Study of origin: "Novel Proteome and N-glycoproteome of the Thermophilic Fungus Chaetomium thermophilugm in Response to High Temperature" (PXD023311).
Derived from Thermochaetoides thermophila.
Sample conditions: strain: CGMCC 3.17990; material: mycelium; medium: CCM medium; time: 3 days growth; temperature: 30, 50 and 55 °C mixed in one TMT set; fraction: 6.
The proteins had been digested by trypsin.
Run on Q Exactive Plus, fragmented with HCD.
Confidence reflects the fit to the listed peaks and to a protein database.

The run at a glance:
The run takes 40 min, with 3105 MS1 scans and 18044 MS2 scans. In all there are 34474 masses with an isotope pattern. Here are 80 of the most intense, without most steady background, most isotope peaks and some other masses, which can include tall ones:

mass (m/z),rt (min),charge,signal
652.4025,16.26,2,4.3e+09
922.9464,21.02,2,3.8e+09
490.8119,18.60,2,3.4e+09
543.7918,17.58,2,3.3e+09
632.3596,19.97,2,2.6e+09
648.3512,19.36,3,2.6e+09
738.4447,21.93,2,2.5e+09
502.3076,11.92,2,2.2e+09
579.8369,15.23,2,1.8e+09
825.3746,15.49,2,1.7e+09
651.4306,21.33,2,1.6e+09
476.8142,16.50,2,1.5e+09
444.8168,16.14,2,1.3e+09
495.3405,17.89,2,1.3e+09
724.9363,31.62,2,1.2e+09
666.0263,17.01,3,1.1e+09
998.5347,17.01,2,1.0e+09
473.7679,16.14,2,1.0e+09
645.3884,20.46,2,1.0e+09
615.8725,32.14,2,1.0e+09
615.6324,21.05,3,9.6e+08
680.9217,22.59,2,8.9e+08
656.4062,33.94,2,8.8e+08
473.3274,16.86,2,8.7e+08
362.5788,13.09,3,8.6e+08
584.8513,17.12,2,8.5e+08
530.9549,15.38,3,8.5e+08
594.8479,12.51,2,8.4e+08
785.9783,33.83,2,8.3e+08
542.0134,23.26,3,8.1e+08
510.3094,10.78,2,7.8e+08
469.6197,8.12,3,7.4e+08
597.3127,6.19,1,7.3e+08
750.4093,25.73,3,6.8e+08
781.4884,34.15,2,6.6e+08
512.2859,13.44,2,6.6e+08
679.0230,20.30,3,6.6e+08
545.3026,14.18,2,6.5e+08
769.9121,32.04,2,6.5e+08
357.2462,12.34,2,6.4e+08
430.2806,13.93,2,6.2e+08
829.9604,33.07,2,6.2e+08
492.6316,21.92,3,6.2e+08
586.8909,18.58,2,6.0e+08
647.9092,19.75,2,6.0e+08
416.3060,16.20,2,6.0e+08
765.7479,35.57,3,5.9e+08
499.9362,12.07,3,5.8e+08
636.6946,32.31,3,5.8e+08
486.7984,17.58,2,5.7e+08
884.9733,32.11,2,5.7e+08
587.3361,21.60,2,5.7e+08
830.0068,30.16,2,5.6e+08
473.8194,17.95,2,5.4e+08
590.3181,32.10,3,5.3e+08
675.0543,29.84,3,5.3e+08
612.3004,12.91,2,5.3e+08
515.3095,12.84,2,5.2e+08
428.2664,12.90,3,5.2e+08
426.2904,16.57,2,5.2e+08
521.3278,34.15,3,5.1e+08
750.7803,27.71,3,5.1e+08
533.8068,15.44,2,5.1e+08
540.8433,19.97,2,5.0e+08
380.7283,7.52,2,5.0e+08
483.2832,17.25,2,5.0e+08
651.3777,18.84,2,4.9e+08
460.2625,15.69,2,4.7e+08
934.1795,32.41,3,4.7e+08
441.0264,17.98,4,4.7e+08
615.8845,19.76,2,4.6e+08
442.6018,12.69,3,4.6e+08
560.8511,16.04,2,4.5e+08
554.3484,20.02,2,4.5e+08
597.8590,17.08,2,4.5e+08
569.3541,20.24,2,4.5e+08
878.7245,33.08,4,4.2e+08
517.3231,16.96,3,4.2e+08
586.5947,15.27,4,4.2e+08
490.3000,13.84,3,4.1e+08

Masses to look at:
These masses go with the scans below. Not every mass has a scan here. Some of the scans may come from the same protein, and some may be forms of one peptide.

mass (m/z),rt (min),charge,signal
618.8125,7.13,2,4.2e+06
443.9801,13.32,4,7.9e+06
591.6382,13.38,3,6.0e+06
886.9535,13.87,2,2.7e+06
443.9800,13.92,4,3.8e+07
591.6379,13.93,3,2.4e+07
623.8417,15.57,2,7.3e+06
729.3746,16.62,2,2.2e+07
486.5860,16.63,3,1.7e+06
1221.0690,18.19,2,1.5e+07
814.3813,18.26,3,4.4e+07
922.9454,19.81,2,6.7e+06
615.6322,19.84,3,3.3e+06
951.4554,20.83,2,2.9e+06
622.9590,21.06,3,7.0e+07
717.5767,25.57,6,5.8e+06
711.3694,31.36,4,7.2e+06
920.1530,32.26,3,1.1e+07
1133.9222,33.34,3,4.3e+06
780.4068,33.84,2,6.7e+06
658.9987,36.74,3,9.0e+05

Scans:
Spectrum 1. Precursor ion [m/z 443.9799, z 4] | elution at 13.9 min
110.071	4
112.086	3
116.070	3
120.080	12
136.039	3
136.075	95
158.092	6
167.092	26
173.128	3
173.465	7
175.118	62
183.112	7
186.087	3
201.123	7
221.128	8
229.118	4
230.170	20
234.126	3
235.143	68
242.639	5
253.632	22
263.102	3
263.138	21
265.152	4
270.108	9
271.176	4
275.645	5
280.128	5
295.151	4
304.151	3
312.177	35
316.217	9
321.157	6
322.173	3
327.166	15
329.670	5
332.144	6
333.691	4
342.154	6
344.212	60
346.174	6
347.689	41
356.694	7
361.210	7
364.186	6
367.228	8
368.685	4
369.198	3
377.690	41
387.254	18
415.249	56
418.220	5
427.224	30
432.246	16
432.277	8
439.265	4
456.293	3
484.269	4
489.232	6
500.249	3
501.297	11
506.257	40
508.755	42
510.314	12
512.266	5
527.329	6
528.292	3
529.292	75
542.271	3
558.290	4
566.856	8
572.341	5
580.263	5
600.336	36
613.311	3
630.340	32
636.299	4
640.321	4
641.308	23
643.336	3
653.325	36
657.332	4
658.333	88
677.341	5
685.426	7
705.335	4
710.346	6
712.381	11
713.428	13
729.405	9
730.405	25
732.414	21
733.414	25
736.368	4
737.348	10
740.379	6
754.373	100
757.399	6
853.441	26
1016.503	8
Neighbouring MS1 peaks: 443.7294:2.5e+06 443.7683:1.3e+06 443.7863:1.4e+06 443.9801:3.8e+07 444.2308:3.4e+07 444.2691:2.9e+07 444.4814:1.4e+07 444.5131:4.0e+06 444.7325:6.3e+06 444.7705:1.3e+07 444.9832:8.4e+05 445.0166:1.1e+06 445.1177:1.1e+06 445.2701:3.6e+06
Hits:
1) [+229.1629]-NANEVYVTFH[+57.0215]HR | 75%
From: Glucoamylase (CTHT_0002240, G0RZA2, Chaetomium thermophilum), if the peptide is right
Matched peaks:
110.071,imm H
112.086,imm R-NH3
120.080,imm F
136.075,imm Y
158.092,y1-NH3
173.128,int. VT-CO
175.118,y1
183.112,int. VT-H2O
186.087,int. AN
201.123,int. VT
229.118,int. EV
230.170,cleaved tag
235.143,int. VY-CO
253.632,y3++
263.138,int. VY
295.151,y2-NH3
304.151,int. H[+57.0215]H-CO
312.177,y2
316.217,a1
327.166,y4++
332.144,int. H[+57.0215]H
342.154,int. FH[+57.0215]
344.212,b1
346.174,int. YVT-H2O
364.186,int. YVT
368.685,y5-H2O++
377.690,y5++
387.254,a2
415.249,b2
418.220,y6-H2O++
427.224,y6++
489.232,y3-NH3
501.297,a3
506.257,y3
508.755,y7++
512.266,b3-NH3
529.292,b3
542.271,int. VTFH[+57.0215]
558.290,y8++
580.263,int. TFH[+57.0215]H
630.340,a4
636.299,y4-NH3
640.321,b4-H2O
641.308,b4-NH3
653.325,y4
658.333,b4
729.405,a5
736.368,y5-H2O
737.348,y5-NH3
740.379,b5-NH3
754.373,y5
757.399,b5
853.441,y6
1016.503,y7

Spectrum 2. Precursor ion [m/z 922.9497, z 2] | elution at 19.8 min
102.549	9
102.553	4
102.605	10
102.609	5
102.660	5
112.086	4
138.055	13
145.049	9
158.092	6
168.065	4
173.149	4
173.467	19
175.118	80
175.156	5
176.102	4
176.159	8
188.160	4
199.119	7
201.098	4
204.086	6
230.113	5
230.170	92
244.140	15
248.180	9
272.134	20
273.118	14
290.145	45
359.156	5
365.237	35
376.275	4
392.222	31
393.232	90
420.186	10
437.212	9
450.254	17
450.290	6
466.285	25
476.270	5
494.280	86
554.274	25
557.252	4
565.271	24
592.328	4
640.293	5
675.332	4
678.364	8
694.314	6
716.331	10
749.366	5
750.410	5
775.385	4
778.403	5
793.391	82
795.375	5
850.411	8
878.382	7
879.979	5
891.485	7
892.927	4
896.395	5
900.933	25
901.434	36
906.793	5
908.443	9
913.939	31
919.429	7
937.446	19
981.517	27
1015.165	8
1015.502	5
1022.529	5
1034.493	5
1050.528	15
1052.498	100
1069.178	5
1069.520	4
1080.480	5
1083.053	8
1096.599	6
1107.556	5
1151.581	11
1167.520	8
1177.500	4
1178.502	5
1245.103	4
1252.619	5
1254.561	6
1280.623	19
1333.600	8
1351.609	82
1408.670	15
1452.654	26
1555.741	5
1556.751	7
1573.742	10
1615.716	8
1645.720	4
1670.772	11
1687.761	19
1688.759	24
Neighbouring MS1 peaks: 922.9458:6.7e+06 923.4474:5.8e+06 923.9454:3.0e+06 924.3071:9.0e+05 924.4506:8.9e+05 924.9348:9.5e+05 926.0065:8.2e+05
Hits:
1) [+229.1629]-YTPSDGSLTEQFDR | 90%
From: Glucoamylase (CTHT_0002240, G0RZA2, Chaetomium thermophilum)
Matched peaks:
112.086,imm R-NH3
158.092,y1-NH3
175.118,y1
230.170,cleaved tag
272.134,y2-H2O
273.118,y2-NH3
290.145,y2
359.156,int. TEQ
365.237,a1
393.232,b1
420.186,y3-NH3
437.212,y3
466.285,a2
476.270,b2-H2O
494.280,b2
557.252,int. PSDGSL
565.271,y4
678.364,b4
694.314,y5
775.385,b5-H2O
793.391,b5
850.411,b6
908.443,y7
913.939,parent-H2O++
919.429,b7-H2O
937.446,b7
1022.529,a8
1034.493,y9-H2O
1050.528,b8
1052.498,y9
1151.581,b9
1167.520,y10
1252.619,a10
1254.561,y11
1280.623,b10
1333.600,y12-H2O
1351.609,y12
1408.670,b11
1452.654,y13
1555.741,b12
1556.751,b12 iso1
1670.772,b13

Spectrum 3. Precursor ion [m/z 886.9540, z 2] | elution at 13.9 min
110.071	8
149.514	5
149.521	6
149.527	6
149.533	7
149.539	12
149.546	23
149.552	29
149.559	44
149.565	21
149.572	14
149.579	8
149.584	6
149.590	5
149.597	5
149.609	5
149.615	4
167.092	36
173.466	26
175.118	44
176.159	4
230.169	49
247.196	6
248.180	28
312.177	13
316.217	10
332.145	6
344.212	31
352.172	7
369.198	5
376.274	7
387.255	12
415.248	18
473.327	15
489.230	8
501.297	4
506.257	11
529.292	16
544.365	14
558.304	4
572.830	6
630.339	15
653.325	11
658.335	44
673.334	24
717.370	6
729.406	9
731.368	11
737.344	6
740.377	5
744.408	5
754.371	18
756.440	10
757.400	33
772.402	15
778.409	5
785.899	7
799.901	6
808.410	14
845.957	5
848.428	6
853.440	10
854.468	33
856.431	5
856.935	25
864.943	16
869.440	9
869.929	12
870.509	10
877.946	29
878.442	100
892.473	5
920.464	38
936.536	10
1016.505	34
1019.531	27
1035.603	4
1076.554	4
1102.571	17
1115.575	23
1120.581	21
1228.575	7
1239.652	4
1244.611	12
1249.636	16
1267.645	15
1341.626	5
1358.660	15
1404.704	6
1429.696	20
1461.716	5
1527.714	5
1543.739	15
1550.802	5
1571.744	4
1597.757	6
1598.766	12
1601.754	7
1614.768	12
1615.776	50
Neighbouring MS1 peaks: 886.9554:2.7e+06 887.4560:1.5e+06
Hits:
1) [+229.1629]-NANEVYVTFHH[+57.0215]R | 55%
2) [+229.1629]-NANEVYVTFH[+57.0215]HR | 20%
From: Glucoamylase (CTHT_0002240, G0RZA2, Chaetomium thermophilum), if the peptide is right
Matched peaks (first sequence):
110.071,imm H
175.118,y1
230.169,cleaved tag
316.217,a1
332.145,int. HH[+57.0215]
344.212,b1
352.172,y2-NH3
369.198,y2
387.255,a2
415.248,b2
489.230,y3-NH3
501.297,a3
506.257,y3
529.292,b3
630.339,a4
653.325,y4
658.335,b4
729.406,a5
737.344,y5-NH3
740.377,b5-NH3
754.371,y5
757.400,b5
799.901,b11++
853.440,y6
877.946,parent-H2O++
878.442,parent-NH3++
892.473,a6
920.464,b6
1016.505,y7
1019.531,b7
1102.571,b8-H2O
1115.575,y8
1120.581,b8
1239.652,a9
1244.611,y9
1249.636,b9-H2O
1267.645,b9
1341.626,y10-NH3
1358.660,y10
1404.704,b10
1429.696,y11

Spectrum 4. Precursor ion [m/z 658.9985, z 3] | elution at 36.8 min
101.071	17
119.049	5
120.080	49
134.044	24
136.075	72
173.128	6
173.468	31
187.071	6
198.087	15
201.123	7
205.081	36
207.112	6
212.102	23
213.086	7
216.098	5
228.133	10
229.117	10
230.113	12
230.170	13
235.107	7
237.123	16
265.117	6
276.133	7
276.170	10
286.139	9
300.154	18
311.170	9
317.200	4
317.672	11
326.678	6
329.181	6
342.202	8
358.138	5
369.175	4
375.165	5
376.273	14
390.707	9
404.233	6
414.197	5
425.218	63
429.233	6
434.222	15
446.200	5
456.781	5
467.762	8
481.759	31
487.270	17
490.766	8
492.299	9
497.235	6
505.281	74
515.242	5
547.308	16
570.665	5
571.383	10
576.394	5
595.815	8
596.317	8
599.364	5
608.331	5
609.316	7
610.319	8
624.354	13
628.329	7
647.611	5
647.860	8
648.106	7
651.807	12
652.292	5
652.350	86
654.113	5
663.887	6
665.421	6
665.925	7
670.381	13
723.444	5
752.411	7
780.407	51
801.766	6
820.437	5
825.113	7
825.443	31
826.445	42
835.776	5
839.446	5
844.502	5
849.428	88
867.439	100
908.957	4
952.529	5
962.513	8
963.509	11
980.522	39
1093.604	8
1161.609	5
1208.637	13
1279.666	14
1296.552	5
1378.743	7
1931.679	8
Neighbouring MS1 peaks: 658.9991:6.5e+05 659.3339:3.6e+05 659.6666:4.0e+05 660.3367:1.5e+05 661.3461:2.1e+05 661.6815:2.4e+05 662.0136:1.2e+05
Hits:
1) [+229.1629]-SSTFQSIIDAVQTYAD | 99%
From: Glucoamylase (CTHT_0002240, G0RZA2, Chaetomium thermophilum)
Matched peaks:
101.071,imm Q
120.080,imm F
134.044,y1
136.075,imm Y
173.128,int. SI-CO
187.071,y2-H2O
198.087,int. QS-H2O
201.123,int. SI
205.081,y2
207.112,int. YA-CO
212.102,int. QT-H2O
216.098,int. QS
228.133,int. VQ
229.117,int. ID
230.113,int. QT
230.170,cleaved tag
235.107,int. YA
237.123,int. TY-CO
265.117,int. TY
276.133,int. FQ
286.139,int. DAV
300.154,int. IDA
311.170,int. QSI-H2O
317.200,b1
329.181,int. QSI
342.202,int. IID
404.233,b2
414.197,int. DAVQ
429.233,int. SIID
487.270,b3-H2O
505.281,b3
624.354,a4
652.350,b4
752.411,a5
780.407,b5
839.446,a6
849.428,b6-H2O
867.439,b6
952.529,a7
962.513,b7-H2O
980.522,b7
1093.604,b8
1208.637,b9
1279.666,b10
1378.743,b11

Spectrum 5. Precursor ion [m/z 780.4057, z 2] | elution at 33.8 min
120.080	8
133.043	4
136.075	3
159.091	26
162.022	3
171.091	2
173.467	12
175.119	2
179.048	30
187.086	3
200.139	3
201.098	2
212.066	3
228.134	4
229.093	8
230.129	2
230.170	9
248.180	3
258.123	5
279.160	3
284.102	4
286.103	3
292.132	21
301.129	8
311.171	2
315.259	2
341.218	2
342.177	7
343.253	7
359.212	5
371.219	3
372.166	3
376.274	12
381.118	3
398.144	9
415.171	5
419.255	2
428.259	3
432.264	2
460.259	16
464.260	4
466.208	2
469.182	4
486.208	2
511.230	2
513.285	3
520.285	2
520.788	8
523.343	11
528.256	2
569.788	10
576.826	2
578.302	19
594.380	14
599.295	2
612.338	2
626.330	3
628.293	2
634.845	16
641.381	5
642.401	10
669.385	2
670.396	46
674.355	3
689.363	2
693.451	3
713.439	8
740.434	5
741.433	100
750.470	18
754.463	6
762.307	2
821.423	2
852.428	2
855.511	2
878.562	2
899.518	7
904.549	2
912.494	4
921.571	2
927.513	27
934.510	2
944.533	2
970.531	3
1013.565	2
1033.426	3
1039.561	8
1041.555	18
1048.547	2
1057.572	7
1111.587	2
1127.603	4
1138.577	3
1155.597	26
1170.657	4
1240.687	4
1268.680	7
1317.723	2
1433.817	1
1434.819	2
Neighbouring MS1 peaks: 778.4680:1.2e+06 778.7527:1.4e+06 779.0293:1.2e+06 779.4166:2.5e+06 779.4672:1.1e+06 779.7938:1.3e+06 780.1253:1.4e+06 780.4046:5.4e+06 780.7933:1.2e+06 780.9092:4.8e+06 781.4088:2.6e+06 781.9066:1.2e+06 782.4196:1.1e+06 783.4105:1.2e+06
Hits:
1) [+229.1629]-ETPIAWNNLLC[+57.0215] | 99%
From: Glucoamylase (CTHT_0002240, G0RZA2, Chaetomium thermophilum)
Matched peaks:
133.043,imm C(cam)
159.091,imm W
179.048,y1
200.139,int. NL-CO
201.098,int. NN-CO
228.134,int. NL
229.093,int. NN
230.129,int. AW-CO
230.170,cleaved tag
258.123,int. AW
292.132,y2
301.129,int. WN
341.218,int. NLL
342.177,int. NNL
359.212,b1
372.166,int. AWN
415.171,int. WNN
432.264,a2
460.259,b2
486.208,int. AWNN
528.256,int. WNNL
642.401,a4
670.396,b4
713.439,a5
741.433,b5
899.518,a6
927.513,b6
1013.565,a7
1041.555,b7
1127.603,a8
1138.577,b8-NH3
1155.597,b8
1240.687,a9
1268.680,b9

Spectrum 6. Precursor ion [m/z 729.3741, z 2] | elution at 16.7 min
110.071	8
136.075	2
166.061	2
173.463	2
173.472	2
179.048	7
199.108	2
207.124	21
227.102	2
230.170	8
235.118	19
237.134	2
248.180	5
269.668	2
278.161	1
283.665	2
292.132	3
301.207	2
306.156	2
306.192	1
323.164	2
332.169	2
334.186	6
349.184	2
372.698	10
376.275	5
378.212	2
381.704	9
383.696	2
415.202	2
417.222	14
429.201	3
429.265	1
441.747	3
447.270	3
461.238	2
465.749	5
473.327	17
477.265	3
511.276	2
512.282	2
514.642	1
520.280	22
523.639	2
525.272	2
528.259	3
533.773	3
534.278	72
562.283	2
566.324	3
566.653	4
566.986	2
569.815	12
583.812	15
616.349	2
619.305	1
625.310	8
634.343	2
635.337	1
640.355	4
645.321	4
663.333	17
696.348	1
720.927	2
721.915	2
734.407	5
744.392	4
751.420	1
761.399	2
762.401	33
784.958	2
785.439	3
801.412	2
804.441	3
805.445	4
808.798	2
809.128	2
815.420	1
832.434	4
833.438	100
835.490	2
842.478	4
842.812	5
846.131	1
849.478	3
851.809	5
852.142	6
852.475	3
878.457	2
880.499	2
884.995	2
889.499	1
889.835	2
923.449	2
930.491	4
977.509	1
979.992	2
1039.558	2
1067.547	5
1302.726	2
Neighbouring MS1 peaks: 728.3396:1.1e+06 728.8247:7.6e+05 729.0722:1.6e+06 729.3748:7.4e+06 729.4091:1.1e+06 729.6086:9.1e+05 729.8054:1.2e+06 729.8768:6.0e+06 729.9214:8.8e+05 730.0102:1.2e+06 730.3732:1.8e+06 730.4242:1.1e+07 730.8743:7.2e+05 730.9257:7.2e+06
Hits:
1) [+229.1629]-AC[+57.0215]TTVAPHVLC[+57.0215] | 99%
From: Glucoamylase (CTHT_0002240, G0RZA2, Chaetomium thermophilum)
Matched peaks:
110.071,imm H
179.048,y1
207.124,int. PH-CO
230.170,cleaved tag
235.118,int. PH
237.134,int. HV
292.132,y2
301.207,b1
306.156,int. APH
334.186,int. PHV
447.270,int. PHVL
461.238,b2
525.272,b8-H2O++
528.259,y4
534.278,b8++
562.283,b3
583.812,b9++
625.310,y5
635.337,a4
640.355,b10++
645.321,b4-H2O
663.333,b4
696.348,y6
734.407,a5
744.392,b5-H2O
762.401,b5
805.445,a6
815.420,b6-H2O
833.438,b6
878.457,y8-H2O
930.491,b7
1039.558,a8
1067.547,b8

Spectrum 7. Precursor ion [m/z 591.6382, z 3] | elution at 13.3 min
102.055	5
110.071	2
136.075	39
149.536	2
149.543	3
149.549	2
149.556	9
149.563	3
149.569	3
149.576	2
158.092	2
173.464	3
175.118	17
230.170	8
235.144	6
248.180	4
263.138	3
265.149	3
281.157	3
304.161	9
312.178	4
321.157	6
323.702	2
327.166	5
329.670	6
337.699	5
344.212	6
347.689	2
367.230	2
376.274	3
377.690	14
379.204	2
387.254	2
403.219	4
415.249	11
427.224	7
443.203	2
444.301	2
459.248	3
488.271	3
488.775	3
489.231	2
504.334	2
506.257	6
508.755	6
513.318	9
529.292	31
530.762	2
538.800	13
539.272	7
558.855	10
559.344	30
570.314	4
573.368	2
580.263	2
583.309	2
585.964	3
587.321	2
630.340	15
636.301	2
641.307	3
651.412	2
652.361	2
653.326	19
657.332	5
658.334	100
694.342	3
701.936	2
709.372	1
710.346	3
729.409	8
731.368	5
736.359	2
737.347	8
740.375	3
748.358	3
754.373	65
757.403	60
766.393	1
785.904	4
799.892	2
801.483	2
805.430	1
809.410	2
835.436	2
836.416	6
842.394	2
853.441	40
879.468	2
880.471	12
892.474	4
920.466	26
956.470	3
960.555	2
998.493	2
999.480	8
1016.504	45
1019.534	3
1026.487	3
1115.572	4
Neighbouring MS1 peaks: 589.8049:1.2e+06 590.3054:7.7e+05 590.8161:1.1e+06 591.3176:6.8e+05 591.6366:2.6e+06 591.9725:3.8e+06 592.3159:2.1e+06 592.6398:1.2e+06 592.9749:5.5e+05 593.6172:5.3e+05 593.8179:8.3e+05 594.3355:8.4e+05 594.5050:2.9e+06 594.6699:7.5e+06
Hits:
1) [+229.1629]-NANEVYVTFH[+57.0215]HR | 90%
From: Glucoamylase (CTHT_0002240, G0RZA2, Chaetomium thermophilum)
Matched peaks:
102.055,imm E
110.071,imm H
136.075,imm Y
158.092,y1-NH3
175.118,y1
230.170,cleaved tag
235.144,int. VY-CO
263.138,int. VY
312.178,y2
327.166,y4++
344.212,b1
377.690,y5++
387.254,a2
415.249,b2
427.224,y6++
443.203,int. TFH[+57.0215]
489.231,y3-NH3
506.257,y3
508.755,y7++
529.292,b3
580.263,int. TFH[+57.0215]H
585.964,parent-NH3+++
630.340,a4
636.301,y4-NH3
641.307,b4-NH3
653.326,y4
658.334,b4
729.409,a5
731.368,b10++
736.359,y5-H2O
737.347,y5-NH3
740.375,b5-NH3
754.373,y5
757.403,b5
799.892,b11++
835.436,y6-H2O
836.416,y6-NH3
853.441,y6
892.474,a6
920.466,b6
998.493,y7-H2O
999.480,y7-NH3
1016.504,y7
1019.534,b7
1115.572,y8

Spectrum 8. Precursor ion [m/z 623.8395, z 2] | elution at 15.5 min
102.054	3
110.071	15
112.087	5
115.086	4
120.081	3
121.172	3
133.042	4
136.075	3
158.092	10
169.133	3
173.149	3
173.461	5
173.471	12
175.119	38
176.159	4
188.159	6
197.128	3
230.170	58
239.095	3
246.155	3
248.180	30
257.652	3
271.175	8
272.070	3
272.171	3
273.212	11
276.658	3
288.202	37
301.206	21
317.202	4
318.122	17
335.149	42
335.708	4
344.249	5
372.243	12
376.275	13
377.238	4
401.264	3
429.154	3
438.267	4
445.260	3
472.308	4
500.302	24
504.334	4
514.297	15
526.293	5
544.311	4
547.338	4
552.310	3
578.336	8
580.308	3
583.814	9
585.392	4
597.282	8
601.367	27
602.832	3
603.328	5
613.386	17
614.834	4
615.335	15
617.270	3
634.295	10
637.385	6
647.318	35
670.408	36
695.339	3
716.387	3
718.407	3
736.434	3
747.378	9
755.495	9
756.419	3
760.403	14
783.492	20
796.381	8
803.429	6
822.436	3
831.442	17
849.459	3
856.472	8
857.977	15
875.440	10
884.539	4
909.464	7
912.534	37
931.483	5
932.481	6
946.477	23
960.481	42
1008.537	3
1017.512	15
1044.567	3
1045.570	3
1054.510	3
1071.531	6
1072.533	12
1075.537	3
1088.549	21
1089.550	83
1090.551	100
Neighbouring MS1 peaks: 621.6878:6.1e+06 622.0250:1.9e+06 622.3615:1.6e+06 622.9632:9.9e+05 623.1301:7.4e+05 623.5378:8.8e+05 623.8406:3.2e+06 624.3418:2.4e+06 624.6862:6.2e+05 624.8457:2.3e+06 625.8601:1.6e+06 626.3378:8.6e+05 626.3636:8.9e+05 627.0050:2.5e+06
Hits:
1) [+229.1629]-AAQLGLEC[+57.0215]R | 99%
From: Glucoamylase (CTHT_0002240, G0RZA2, Chaetomium thermophilum)
Matched peaks:
102.054,imm E
112.087,imm R-NH3
133.042,imm C(cam)
158.092,y1-NH3
175.119,y1
230.170,cleaved tag
273.212,a1
301.206,b1
318.122,y2-NH3
335.149,y2
344.249,a2
372.243,b2
472.308,a3
500.302,b3
585.392,a4
613.386,b4
614.834,parent-H2O++
617.270,y5-NH3
634.295,y5
670.408,b5
747.378,y6
755.495,a6
783.492,b6
875.440,y7
884.539,a7
912.534,b7
946.477,y8

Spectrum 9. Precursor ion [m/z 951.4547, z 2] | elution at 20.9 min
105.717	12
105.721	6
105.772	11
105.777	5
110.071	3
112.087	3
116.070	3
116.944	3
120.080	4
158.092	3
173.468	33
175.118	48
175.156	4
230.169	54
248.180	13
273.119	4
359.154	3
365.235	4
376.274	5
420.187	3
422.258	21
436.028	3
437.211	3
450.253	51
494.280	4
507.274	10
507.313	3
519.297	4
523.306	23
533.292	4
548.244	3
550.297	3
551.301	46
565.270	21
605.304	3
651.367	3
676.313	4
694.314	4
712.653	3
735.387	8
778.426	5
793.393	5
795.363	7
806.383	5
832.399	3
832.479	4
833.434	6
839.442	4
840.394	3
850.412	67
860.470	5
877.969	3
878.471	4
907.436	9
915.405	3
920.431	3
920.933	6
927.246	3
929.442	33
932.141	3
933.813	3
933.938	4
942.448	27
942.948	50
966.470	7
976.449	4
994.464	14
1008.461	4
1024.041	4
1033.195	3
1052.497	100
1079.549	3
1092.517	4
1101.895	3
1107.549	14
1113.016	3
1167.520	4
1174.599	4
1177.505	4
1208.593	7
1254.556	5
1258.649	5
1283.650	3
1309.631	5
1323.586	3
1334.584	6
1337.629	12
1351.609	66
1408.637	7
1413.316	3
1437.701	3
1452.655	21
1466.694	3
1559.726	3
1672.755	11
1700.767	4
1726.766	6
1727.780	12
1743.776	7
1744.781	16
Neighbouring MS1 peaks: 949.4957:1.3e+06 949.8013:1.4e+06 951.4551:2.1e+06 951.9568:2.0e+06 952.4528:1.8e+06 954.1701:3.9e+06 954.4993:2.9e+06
Hits: no confident match

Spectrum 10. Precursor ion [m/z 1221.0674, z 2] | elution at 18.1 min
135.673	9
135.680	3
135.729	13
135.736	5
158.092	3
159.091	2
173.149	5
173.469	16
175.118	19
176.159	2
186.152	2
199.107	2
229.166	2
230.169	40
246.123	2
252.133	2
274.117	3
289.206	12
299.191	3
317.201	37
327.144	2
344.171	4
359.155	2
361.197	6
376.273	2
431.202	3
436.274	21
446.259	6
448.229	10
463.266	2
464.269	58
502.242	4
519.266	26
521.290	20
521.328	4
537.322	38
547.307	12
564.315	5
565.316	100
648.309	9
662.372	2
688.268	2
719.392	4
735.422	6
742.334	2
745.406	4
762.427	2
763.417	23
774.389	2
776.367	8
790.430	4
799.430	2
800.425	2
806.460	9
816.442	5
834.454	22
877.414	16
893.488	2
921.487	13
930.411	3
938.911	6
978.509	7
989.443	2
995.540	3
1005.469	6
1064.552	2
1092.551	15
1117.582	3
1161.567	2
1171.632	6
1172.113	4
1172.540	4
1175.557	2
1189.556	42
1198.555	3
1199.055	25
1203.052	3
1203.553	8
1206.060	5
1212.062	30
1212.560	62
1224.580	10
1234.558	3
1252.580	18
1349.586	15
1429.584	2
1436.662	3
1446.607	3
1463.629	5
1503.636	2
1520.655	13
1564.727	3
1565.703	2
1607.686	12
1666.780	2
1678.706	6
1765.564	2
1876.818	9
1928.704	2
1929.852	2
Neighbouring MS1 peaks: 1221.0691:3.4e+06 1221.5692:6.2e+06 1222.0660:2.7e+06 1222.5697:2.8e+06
Hits:
1) [+229.1629]-SFTPTASGNC[+57.0215]PSQTQEASWR | 99%
From: Glucoamylase (CTHT_0002240, G0RZA2, Chaetomium thermophilum)
Matched peaks:
158.092,y1-NH3
159.091,imm W
175.118,y1
199.107,int. TP
230.169,cleaved tag
246.123,int. SW-CO
274.117,int. SW
289.206,a1
317.201,b1
344.171,y2-NH3
359.155,int. TQE
361.197,y2
431.202,y3-NH3
436.274,a2
446.259,b2-H2O
448.229,y3
464.269,b2
502.242,y4-NH3
519.266,y4
537.322,a3
547.307,b3-H2O
565.316,b3
648.309,y5
662.372,b4
735.422,a5
745.406,b5-H2O
763.417,b5
776.367,y6
806.460,a6
816.442,b6-H2O
834.454,b6
877.414,y7
893.488,a7
921.487,b7
938.911,y17++
978.509,b8
989.443,y18++
1005.469,y8
1064.552,a9
1092.551,b9
1172.540,y10-NH3
1189.556,y10
1212.062,parent-H2O++
1212.560,parent-NH3++
1224.580,a10
1234.558,b10-H2O
1252.580,b10
1349.586,y11
1436.662,b12
1446.607,y12-NH3
1463.629,y12
1503.636,y13-NH3
1520.655,y13
1564.727,b13
1607.686,y14
1678.706,y15
1876.818,y17

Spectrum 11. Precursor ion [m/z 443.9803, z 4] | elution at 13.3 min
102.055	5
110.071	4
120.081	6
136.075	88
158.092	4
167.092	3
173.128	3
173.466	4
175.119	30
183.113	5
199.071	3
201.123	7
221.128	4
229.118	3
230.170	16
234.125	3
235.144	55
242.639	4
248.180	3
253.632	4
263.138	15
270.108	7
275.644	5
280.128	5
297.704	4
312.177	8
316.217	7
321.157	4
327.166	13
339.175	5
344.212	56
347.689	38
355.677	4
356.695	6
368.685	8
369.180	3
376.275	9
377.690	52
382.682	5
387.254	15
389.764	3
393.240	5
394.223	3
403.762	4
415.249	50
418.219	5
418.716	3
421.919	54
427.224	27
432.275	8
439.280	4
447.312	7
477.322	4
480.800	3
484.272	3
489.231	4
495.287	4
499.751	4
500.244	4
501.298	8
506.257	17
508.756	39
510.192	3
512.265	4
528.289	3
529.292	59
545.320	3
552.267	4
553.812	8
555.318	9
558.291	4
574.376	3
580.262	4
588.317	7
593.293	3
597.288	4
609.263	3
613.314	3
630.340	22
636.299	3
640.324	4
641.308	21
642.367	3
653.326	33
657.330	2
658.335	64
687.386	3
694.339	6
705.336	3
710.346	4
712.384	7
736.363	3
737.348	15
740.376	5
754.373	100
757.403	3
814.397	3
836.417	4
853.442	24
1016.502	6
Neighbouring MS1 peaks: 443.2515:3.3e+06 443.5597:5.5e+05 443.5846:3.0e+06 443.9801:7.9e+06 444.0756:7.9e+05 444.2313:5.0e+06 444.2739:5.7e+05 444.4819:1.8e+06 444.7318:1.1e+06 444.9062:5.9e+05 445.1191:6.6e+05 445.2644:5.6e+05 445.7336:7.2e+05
The same neutral mass as scan 7, at another charge and at about the same time. The peaks in common include scan 7's y4, y4++, y5, y5++, y6, y6++, y7 and y7++.
Hits:
1) [+229.1629]-NANEVYVTFH[+57.0215]HR | 85%
From: Glucoamylase (CTHT_0002240, G0RZA2, Chaetomium thermophilum)
Matched peaks:
102.055,imm E
110.071,imm H
120.081,imm F
136.075,imm Y
158.092,y1-NH3
173.128,int. VT-CO
175.119,y1
183.113,int. VT-H2O
201.123,int. VT
229.118,int. EV
230.170,cleaved tag
235.144,int. VY-CO
253.632,y3++
263.138,int. VY
312.177,y2
316.217,a1
327.166,y4++
344.212,b1
368.685,y5-H2O++
369.180,y5-NH3++
377.690,y5++
387.254,a2
415.249,b2
418.219,y6-H2O++
418.716,y6-NH3++
427.224,y6++
489.231,y3-NH3
499.751,y7-H2O++
500.244,y7-NH3++
501.298,a3
506.257,y3
508.756,y7++
512.265,b3-NH3
529.292,b3
558.291,y8++
580.262,int. TFH[+57.0215]H
630.340,a4
636.299,y4-NH3
640.324,b4-H2O
641.308,b4-NH3
653.326,y4
658.335,b4
736.363,y5-H2O
737.348,y5-NH3
740.376,b5-NH3
754.373,y5
757.403,b5
836.417,y6-NH3
853.442,y6
1016.502,y7

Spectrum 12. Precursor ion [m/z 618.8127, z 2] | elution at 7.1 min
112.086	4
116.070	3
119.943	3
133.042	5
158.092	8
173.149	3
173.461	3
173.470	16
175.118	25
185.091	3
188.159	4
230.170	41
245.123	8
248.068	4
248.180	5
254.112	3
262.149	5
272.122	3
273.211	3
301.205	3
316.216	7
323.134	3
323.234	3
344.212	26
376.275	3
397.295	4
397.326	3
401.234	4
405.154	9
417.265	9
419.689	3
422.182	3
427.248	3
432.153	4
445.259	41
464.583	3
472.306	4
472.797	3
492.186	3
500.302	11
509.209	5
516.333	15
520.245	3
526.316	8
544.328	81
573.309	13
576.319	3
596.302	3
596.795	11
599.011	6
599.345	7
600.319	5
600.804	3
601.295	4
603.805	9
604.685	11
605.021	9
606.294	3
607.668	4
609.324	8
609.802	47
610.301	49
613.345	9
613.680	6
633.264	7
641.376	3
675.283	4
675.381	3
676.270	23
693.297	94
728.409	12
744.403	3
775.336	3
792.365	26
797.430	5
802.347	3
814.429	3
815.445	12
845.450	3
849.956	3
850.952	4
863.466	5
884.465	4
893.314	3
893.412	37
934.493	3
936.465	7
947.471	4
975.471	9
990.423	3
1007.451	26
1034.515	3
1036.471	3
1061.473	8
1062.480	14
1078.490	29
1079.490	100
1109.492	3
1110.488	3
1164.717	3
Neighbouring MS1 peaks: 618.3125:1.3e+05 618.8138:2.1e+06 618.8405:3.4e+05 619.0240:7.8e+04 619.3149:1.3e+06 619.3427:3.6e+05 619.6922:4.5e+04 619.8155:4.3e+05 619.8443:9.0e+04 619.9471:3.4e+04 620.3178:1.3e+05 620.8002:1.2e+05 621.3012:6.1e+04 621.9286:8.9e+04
Hits:
1) [+229.1629]-NTVPSSC[+57.0215]SR | 99%
From: Glucoamylase (CTHT_0002240, G0RZA2, Chaetomium thermophilum)
Matched peaks:
112.086,imm R-NH3
133.042,imm C(cam)
158.092,y1-NH3
175.118,y1
185.091,int. PS
230.170,cleaved tag
245.123,y2-NH3
248.068,int. SC[+57.0215]
254.112,int. PSS-H2O
262.149,y2
272.122,int. PSS
316.216,a1
344.212,b1
405.154,y3-NH3
417.265,a2
422.182,y3
427.248,b2-H2O
432.153,int. PSSC[+57.0215]
445.259,b2
492.186,y4-NH3
509.209,y4
516.333,a3
526.316,b3-H2O
544.328,b3
609.802,parent-H2O++
610.301,parent-NH3++
641.376,b4
675.283,y6-H2O
676.270,y6-NH3
693.297,y6
728.409,b5
775.336,y7-NH3
792.365,y7
797.430,b6-H2O
815.445,b6
893.412,y8
975.471,b7

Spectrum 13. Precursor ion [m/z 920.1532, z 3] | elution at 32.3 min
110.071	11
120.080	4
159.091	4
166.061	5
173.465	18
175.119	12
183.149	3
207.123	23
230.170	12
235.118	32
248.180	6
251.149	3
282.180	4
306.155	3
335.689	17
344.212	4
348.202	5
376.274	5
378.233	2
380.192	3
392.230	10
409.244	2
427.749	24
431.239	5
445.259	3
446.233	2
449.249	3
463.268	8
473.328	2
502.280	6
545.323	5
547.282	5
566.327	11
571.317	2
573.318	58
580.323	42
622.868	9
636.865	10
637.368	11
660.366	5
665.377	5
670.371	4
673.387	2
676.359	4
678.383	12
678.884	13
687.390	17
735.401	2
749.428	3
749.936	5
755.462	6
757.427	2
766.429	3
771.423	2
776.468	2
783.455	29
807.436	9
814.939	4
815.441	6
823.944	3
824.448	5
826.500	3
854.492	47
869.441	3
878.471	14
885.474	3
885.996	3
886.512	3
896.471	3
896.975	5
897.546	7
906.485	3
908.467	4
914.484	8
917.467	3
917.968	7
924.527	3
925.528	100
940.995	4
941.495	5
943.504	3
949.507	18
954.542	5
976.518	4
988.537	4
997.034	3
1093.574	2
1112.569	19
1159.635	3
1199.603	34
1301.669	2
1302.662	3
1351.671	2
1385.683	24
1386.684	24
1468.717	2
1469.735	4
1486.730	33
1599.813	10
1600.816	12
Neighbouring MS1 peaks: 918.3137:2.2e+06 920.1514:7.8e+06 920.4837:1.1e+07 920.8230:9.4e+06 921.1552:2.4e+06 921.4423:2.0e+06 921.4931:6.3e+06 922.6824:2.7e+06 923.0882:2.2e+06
Hits:
1) [+229.1629]-NTGAPIAAPHLTWSYAAFITAAER | 99%
From: Glucoamylase (CTHT_0002240, G0RZA2, Chaetomium thermophilum)
Matched peaks:
110.071,imm H
120.080,imm F
159.091,imm W
175.119,y1
207.123,int. PH-CO
230.170,cleaved tag
235.118,int. PH
251.149,int. HL
282.180,int. API
306.155,int. APH
344.212,b1
348.202,int. PHL
445.259,b2
446.233,y4
449.249,int. PHLT
502.280,b3
545.323,a4
547.282,y5
571.317,b10-H2O++
573.318,b4
580.323,b10++
636.865,b11++
637.368,b11++ iso1
660.366,y6
670.371,b5
678.383,b12-H2O++
678.884,b12-H2O++ iso1
687.390,b12++
755.462,a6
766.429,b6-NH3
771.423,b13-H2O++
783.455,b6
807.436,y7
814.939,b14-H2O++
815.441,b14-H2O++ iso1
823.944,b14++
824.448,b14++ iso1
826.500,a7
854.492,b7
878.471,y8
896.471,b15-H2O++
896.975,b15-H2O++ iso1
908.467,y16-H2O++
914.484,parent-NH3+++
917.467,y16++
925.528,b8
940.995,b16++
941.495,b16++ iso1
949.507,y9
976.518,b17++
1093.574,y20++
1112.569,y10
1159.635,b10
1199.603,y11
1385.683,y12
1386.684,y12 iso1
1468.717,y13-H2O
1486.730,y13
1599.813,y14
1600.816,y14 iso1

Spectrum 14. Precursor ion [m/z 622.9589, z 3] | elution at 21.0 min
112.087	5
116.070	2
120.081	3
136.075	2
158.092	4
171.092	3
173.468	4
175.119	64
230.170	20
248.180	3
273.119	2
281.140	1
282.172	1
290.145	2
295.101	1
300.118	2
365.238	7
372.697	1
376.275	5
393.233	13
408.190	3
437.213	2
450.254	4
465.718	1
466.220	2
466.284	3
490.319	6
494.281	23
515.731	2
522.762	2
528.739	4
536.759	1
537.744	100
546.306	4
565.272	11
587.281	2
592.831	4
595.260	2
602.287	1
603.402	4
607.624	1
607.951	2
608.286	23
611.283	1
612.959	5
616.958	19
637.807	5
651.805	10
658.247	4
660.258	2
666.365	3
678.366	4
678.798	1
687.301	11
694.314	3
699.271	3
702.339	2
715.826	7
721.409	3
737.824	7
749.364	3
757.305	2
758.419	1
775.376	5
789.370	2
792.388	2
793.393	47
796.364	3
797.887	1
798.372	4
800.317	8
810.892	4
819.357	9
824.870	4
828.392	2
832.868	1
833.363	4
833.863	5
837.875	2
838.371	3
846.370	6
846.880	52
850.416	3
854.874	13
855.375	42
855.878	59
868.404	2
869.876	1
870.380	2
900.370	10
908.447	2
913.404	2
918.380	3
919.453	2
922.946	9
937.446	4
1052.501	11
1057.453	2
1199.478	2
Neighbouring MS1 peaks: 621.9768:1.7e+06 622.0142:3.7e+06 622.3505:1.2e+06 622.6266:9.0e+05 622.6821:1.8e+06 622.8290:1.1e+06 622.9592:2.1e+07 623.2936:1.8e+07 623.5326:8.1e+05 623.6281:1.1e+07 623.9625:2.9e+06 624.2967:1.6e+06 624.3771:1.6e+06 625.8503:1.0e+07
Hits: unassigned

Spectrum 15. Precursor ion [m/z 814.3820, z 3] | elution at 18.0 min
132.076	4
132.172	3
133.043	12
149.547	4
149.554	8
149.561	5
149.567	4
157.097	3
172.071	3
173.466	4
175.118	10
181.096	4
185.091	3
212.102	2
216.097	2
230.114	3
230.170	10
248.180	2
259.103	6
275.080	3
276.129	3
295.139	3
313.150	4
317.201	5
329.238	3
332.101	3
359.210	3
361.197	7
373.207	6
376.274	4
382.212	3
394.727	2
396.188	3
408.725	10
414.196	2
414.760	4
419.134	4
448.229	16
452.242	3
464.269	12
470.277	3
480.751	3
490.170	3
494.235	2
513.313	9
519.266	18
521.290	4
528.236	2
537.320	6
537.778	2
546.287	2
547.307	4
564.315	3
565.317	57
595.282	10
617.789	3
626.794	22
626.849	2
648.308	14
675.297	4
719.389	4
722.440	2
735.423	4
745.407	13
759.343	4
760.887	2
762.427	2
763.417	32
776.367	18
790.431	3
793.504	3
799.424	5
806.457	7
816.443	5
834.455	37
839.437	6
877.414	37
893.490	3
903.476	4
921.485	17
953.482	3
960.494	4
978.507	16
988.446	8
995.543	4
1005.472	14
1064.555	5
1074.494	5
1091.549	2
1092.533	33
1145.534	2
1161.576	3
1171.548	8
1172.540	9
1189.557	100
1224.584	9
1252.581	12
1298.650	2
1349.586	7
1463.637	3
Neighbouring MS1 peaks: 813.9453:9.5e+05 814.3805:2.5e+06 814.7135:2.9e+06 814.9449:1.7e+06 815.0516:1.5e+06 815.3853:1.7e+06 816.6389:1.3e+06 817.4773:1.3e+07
The same neutral mass as scan 10, in a different charge state and at about the same time. The peaks in common include that scan's y4, y5, y6, y7, y8, y10, y11 and y12.
Hits:
1) [+229.1629]-SFTPTASGNC[+57.0215]PSQTQEASWR | 99%
From: Glucoamylase (CTHT_0002240, G0RZA2, Chaetomium thermophilum)
Matched peaks:
133.043,imm C(cam)
157.097,int. PS-CO
172.071,int. GN
175.118,y1
185.091,int. PS
212.102,int. QT-H2O
216.097,int. SQ
230.114,int. QT
230.170,cleaved tag
259.103,int. SGN
275.080,int. NC[+57.0215]
295.139,int. PSQ-H2O
313.150,int. PSQ
317.201,b1
332.101,int. GNC[+57.0215]
361.197,y2
414.196,int. PSQT
419.134,int. SGNC[+57.0215]
448.229,y3
464.269,b2
494.235,y8-H2O++
519.266,y4
528.236,int. PTASGN
537.320,a3
547.307,b3-H2O
565.317,b3
595.282,y10++
648.308,y5
675.297,y11++
735.423,a5
745.407,b5-H2O
759.343,y6-NH3
763.417,b5
776.367,y6
806.457,a6
816.443,b6-H2O
834.455,b6
877.414,y7
893.490,a7
903.476,b7-H2O
921.485,b7
960.494,b8-H2O
978.507,b8
988.446,y8-NH3
1005.472,y8
1074.494,y9-H2O
1171.548,y10-H2O
1172.540,y10-NH3
1189.557,y10
1224.584,a10
1252.581,b10
1349.586,y11
1463.637,y12

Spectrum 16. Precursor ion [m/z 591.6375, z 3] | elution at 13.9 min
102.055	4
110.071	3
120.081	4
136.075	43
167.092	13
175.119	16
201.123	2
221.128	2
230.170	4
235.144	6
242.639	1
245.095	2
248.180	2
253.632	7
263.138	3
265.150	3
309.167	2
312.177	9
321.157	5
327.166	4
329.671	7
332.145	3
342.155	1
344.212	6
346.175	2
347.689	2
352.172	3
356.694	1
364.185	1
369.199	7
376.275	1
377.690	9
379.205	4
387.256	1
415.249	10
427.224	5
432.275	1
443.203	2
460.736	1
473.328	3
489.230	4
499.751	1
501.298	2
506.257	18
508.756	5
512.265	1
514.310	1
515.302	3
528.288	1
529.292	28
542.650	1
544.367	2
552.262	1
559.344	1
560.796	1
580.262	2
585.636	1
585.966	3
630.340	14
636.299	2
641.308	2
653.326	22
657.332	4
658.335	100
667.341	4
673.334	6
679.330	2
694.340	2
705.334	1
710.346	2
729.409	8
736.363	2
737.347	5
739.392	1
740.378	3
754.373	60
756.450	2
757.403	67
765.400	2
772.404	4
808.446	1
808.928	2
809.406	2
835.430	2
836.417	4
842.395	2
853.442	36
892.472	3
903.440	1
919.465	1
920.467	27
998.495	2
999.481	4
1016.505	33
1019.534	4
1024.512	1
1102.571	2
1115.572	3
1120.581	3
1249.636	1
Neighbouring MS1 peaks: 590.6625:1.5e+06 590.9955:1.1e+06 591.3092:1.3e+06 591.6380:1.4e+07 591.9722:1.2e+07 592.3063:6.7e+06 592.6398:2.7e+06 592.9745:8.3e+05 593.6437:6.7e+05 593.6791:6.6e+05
Same neutral mass as scan 11, in a different charge state. A modification may sit on another residue here, which would move the fragments between the two sites. Shared peaks include scan 11's y4, y4++, y5, y5++, y6, y6++, y7 and y7++.
Hits:
1) [+229.1629]-NANEVYVTFHH[+57.0215]R | 70%
From: Glucoamylase (CTHT_0002240, G0RZA2, Chaetomium thermophilum), if the peptide is right
Matched peaks:
102.055,imm E
110.071,imm H
120.081,imm F
136.075,imm Y
175.119,y1
201.123,int. VT
230.170,cleaved tag
235.144,int. VY-CO
253.632,y3++
263.138,int. VY
327.166,y4++
332.145,int. HH[+57.0215]
344.212,b1
346.175,int. YVT-H2O
352.172,y2-NH3
364.185,int. YVT
369.199,y2
377.690,y5++
387.256,a2
415.249,b2
427.224,y6++
489.230,y3-NH3
499.751,y7-H2O++
501.298,a3
506.257,y3
508.756,y7++
512.265,b3-NH3
529.292,b3
580.262,int. TFHH[+57.0215]
585.636,parent-H2O+++
585.966,parent-NH3+++
630.340,a4
636.299,y4-NH3
641.308,b4-NH3
653.326,y4
658.335,b4
694.340,b10-NH3++
729.409,a5
736.363,y5-H2O
737.347,y5-NH3
739.392,b5-H2O
740.378,b5-NH3
754.373,y5
757.403,b5
835.430,y6-H2O
836.417,y6-NH3
853.442,y6
892.472,a6
903.440,b6-NH3
920.467,b6
998.495,y7-H2O
999.481,y7-NH3
1016.505,y7
1019.534,b7
1102.571,b8-H2O
1115.572,y8
1120.581,b8
1249.636,b9-H2O

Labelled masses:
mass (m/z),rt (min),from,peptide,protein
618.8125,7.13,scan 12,[+229.1629]-NTVPSSC[+57.0215]SR,Glucoamylase (G0RZA2)
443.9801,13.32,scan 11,[+229.1629]-NANEVYVTFH[+57.0215]HR,Glucoamylase (G0RZA2)
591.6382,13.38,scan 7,[+229.1629]-NANEVYVTFH[+57.0215]HR,Glucoamylase (G0RZA2)
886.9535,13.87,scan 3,[+229.1629]-NANEVYVTFHH[+57.0215]R (uncertain),"Glucoamylase (G0RZA2), if the peptide is right"
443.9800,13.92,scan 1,[+229.1629]-NANEVYVTFH[+57.0215]HR (uncertain),"Glucoamylase (G0RZA2), if the peptide is right"
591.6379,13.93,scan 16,[+229.1629]-NANEVYVTFHH[+57.0215]R (uncertain),"Glucoamylase (G0RZA2), if the peptide is right"
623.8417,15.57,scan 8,[+229.1629]-AAQLGLEC[+57.0215]R,Glucoamylase (G0RZA2)
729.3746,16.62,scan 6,[+229.1629]-AC[+57.0215]TTVAPHVLC[+57.0215],Glucoamylase (G0RZA2)
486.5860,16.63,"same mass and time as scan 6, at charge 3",[+229.1629]-AC[+57.0215]TTVAPHVLC[+57.0215],Glucoamylase (G0RZA2)
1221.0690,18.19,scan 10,[+229.1629]-SFTPTASGNC[+57.0215]PSQTQEASWR,Glucoamylase (G0RZA2)
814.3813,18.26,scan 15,[+229.1629]-SFTPTASGNC[+57.0215]PSQTQEASWR,Glucoamylase (G0RZA2)
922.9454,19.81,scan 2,[+229.1629]-YTPSDGSLTEQFDR,Glucoamylase (G0RZA2)
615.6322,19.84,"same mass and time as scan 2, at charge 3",[+229.1629]-YTPSDGSLTEQFDR,Glucoamylase (G0RZA2)
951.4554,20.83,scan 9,unknown,-
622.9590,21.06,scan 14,unknown,-
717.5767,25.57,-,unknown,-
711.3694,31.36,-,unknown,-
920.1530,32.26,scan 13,[+229.1629]-NTGAPIAAPHLTWSYAAFITAAER,Glucoamylase (G0RZA2)
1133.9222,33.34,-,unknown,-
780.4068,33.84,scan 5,[+229.1629]-ETPIAWNNLLC[+57.0215],Glucoamylase (G0RZA2)
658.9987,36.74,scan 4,[+229.1629]-SSTFQSIIDAVQTYAD,Glucoamylase (G0RZA2)

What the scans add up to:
- Scans 2, 4, 5, 6, 7, 8, 10, 11, 12, 13 and 15: 9 peptides of Glucoamylase (CTHT_0002240, G0RZA2, Chaetomium thermophilum). These scans cover residues 75-85, 270-289, 438-453, 462-499, 514-522, 561-572 and 648-667 of its 667 residues. Scans 1, 3 and 16 may belong here too.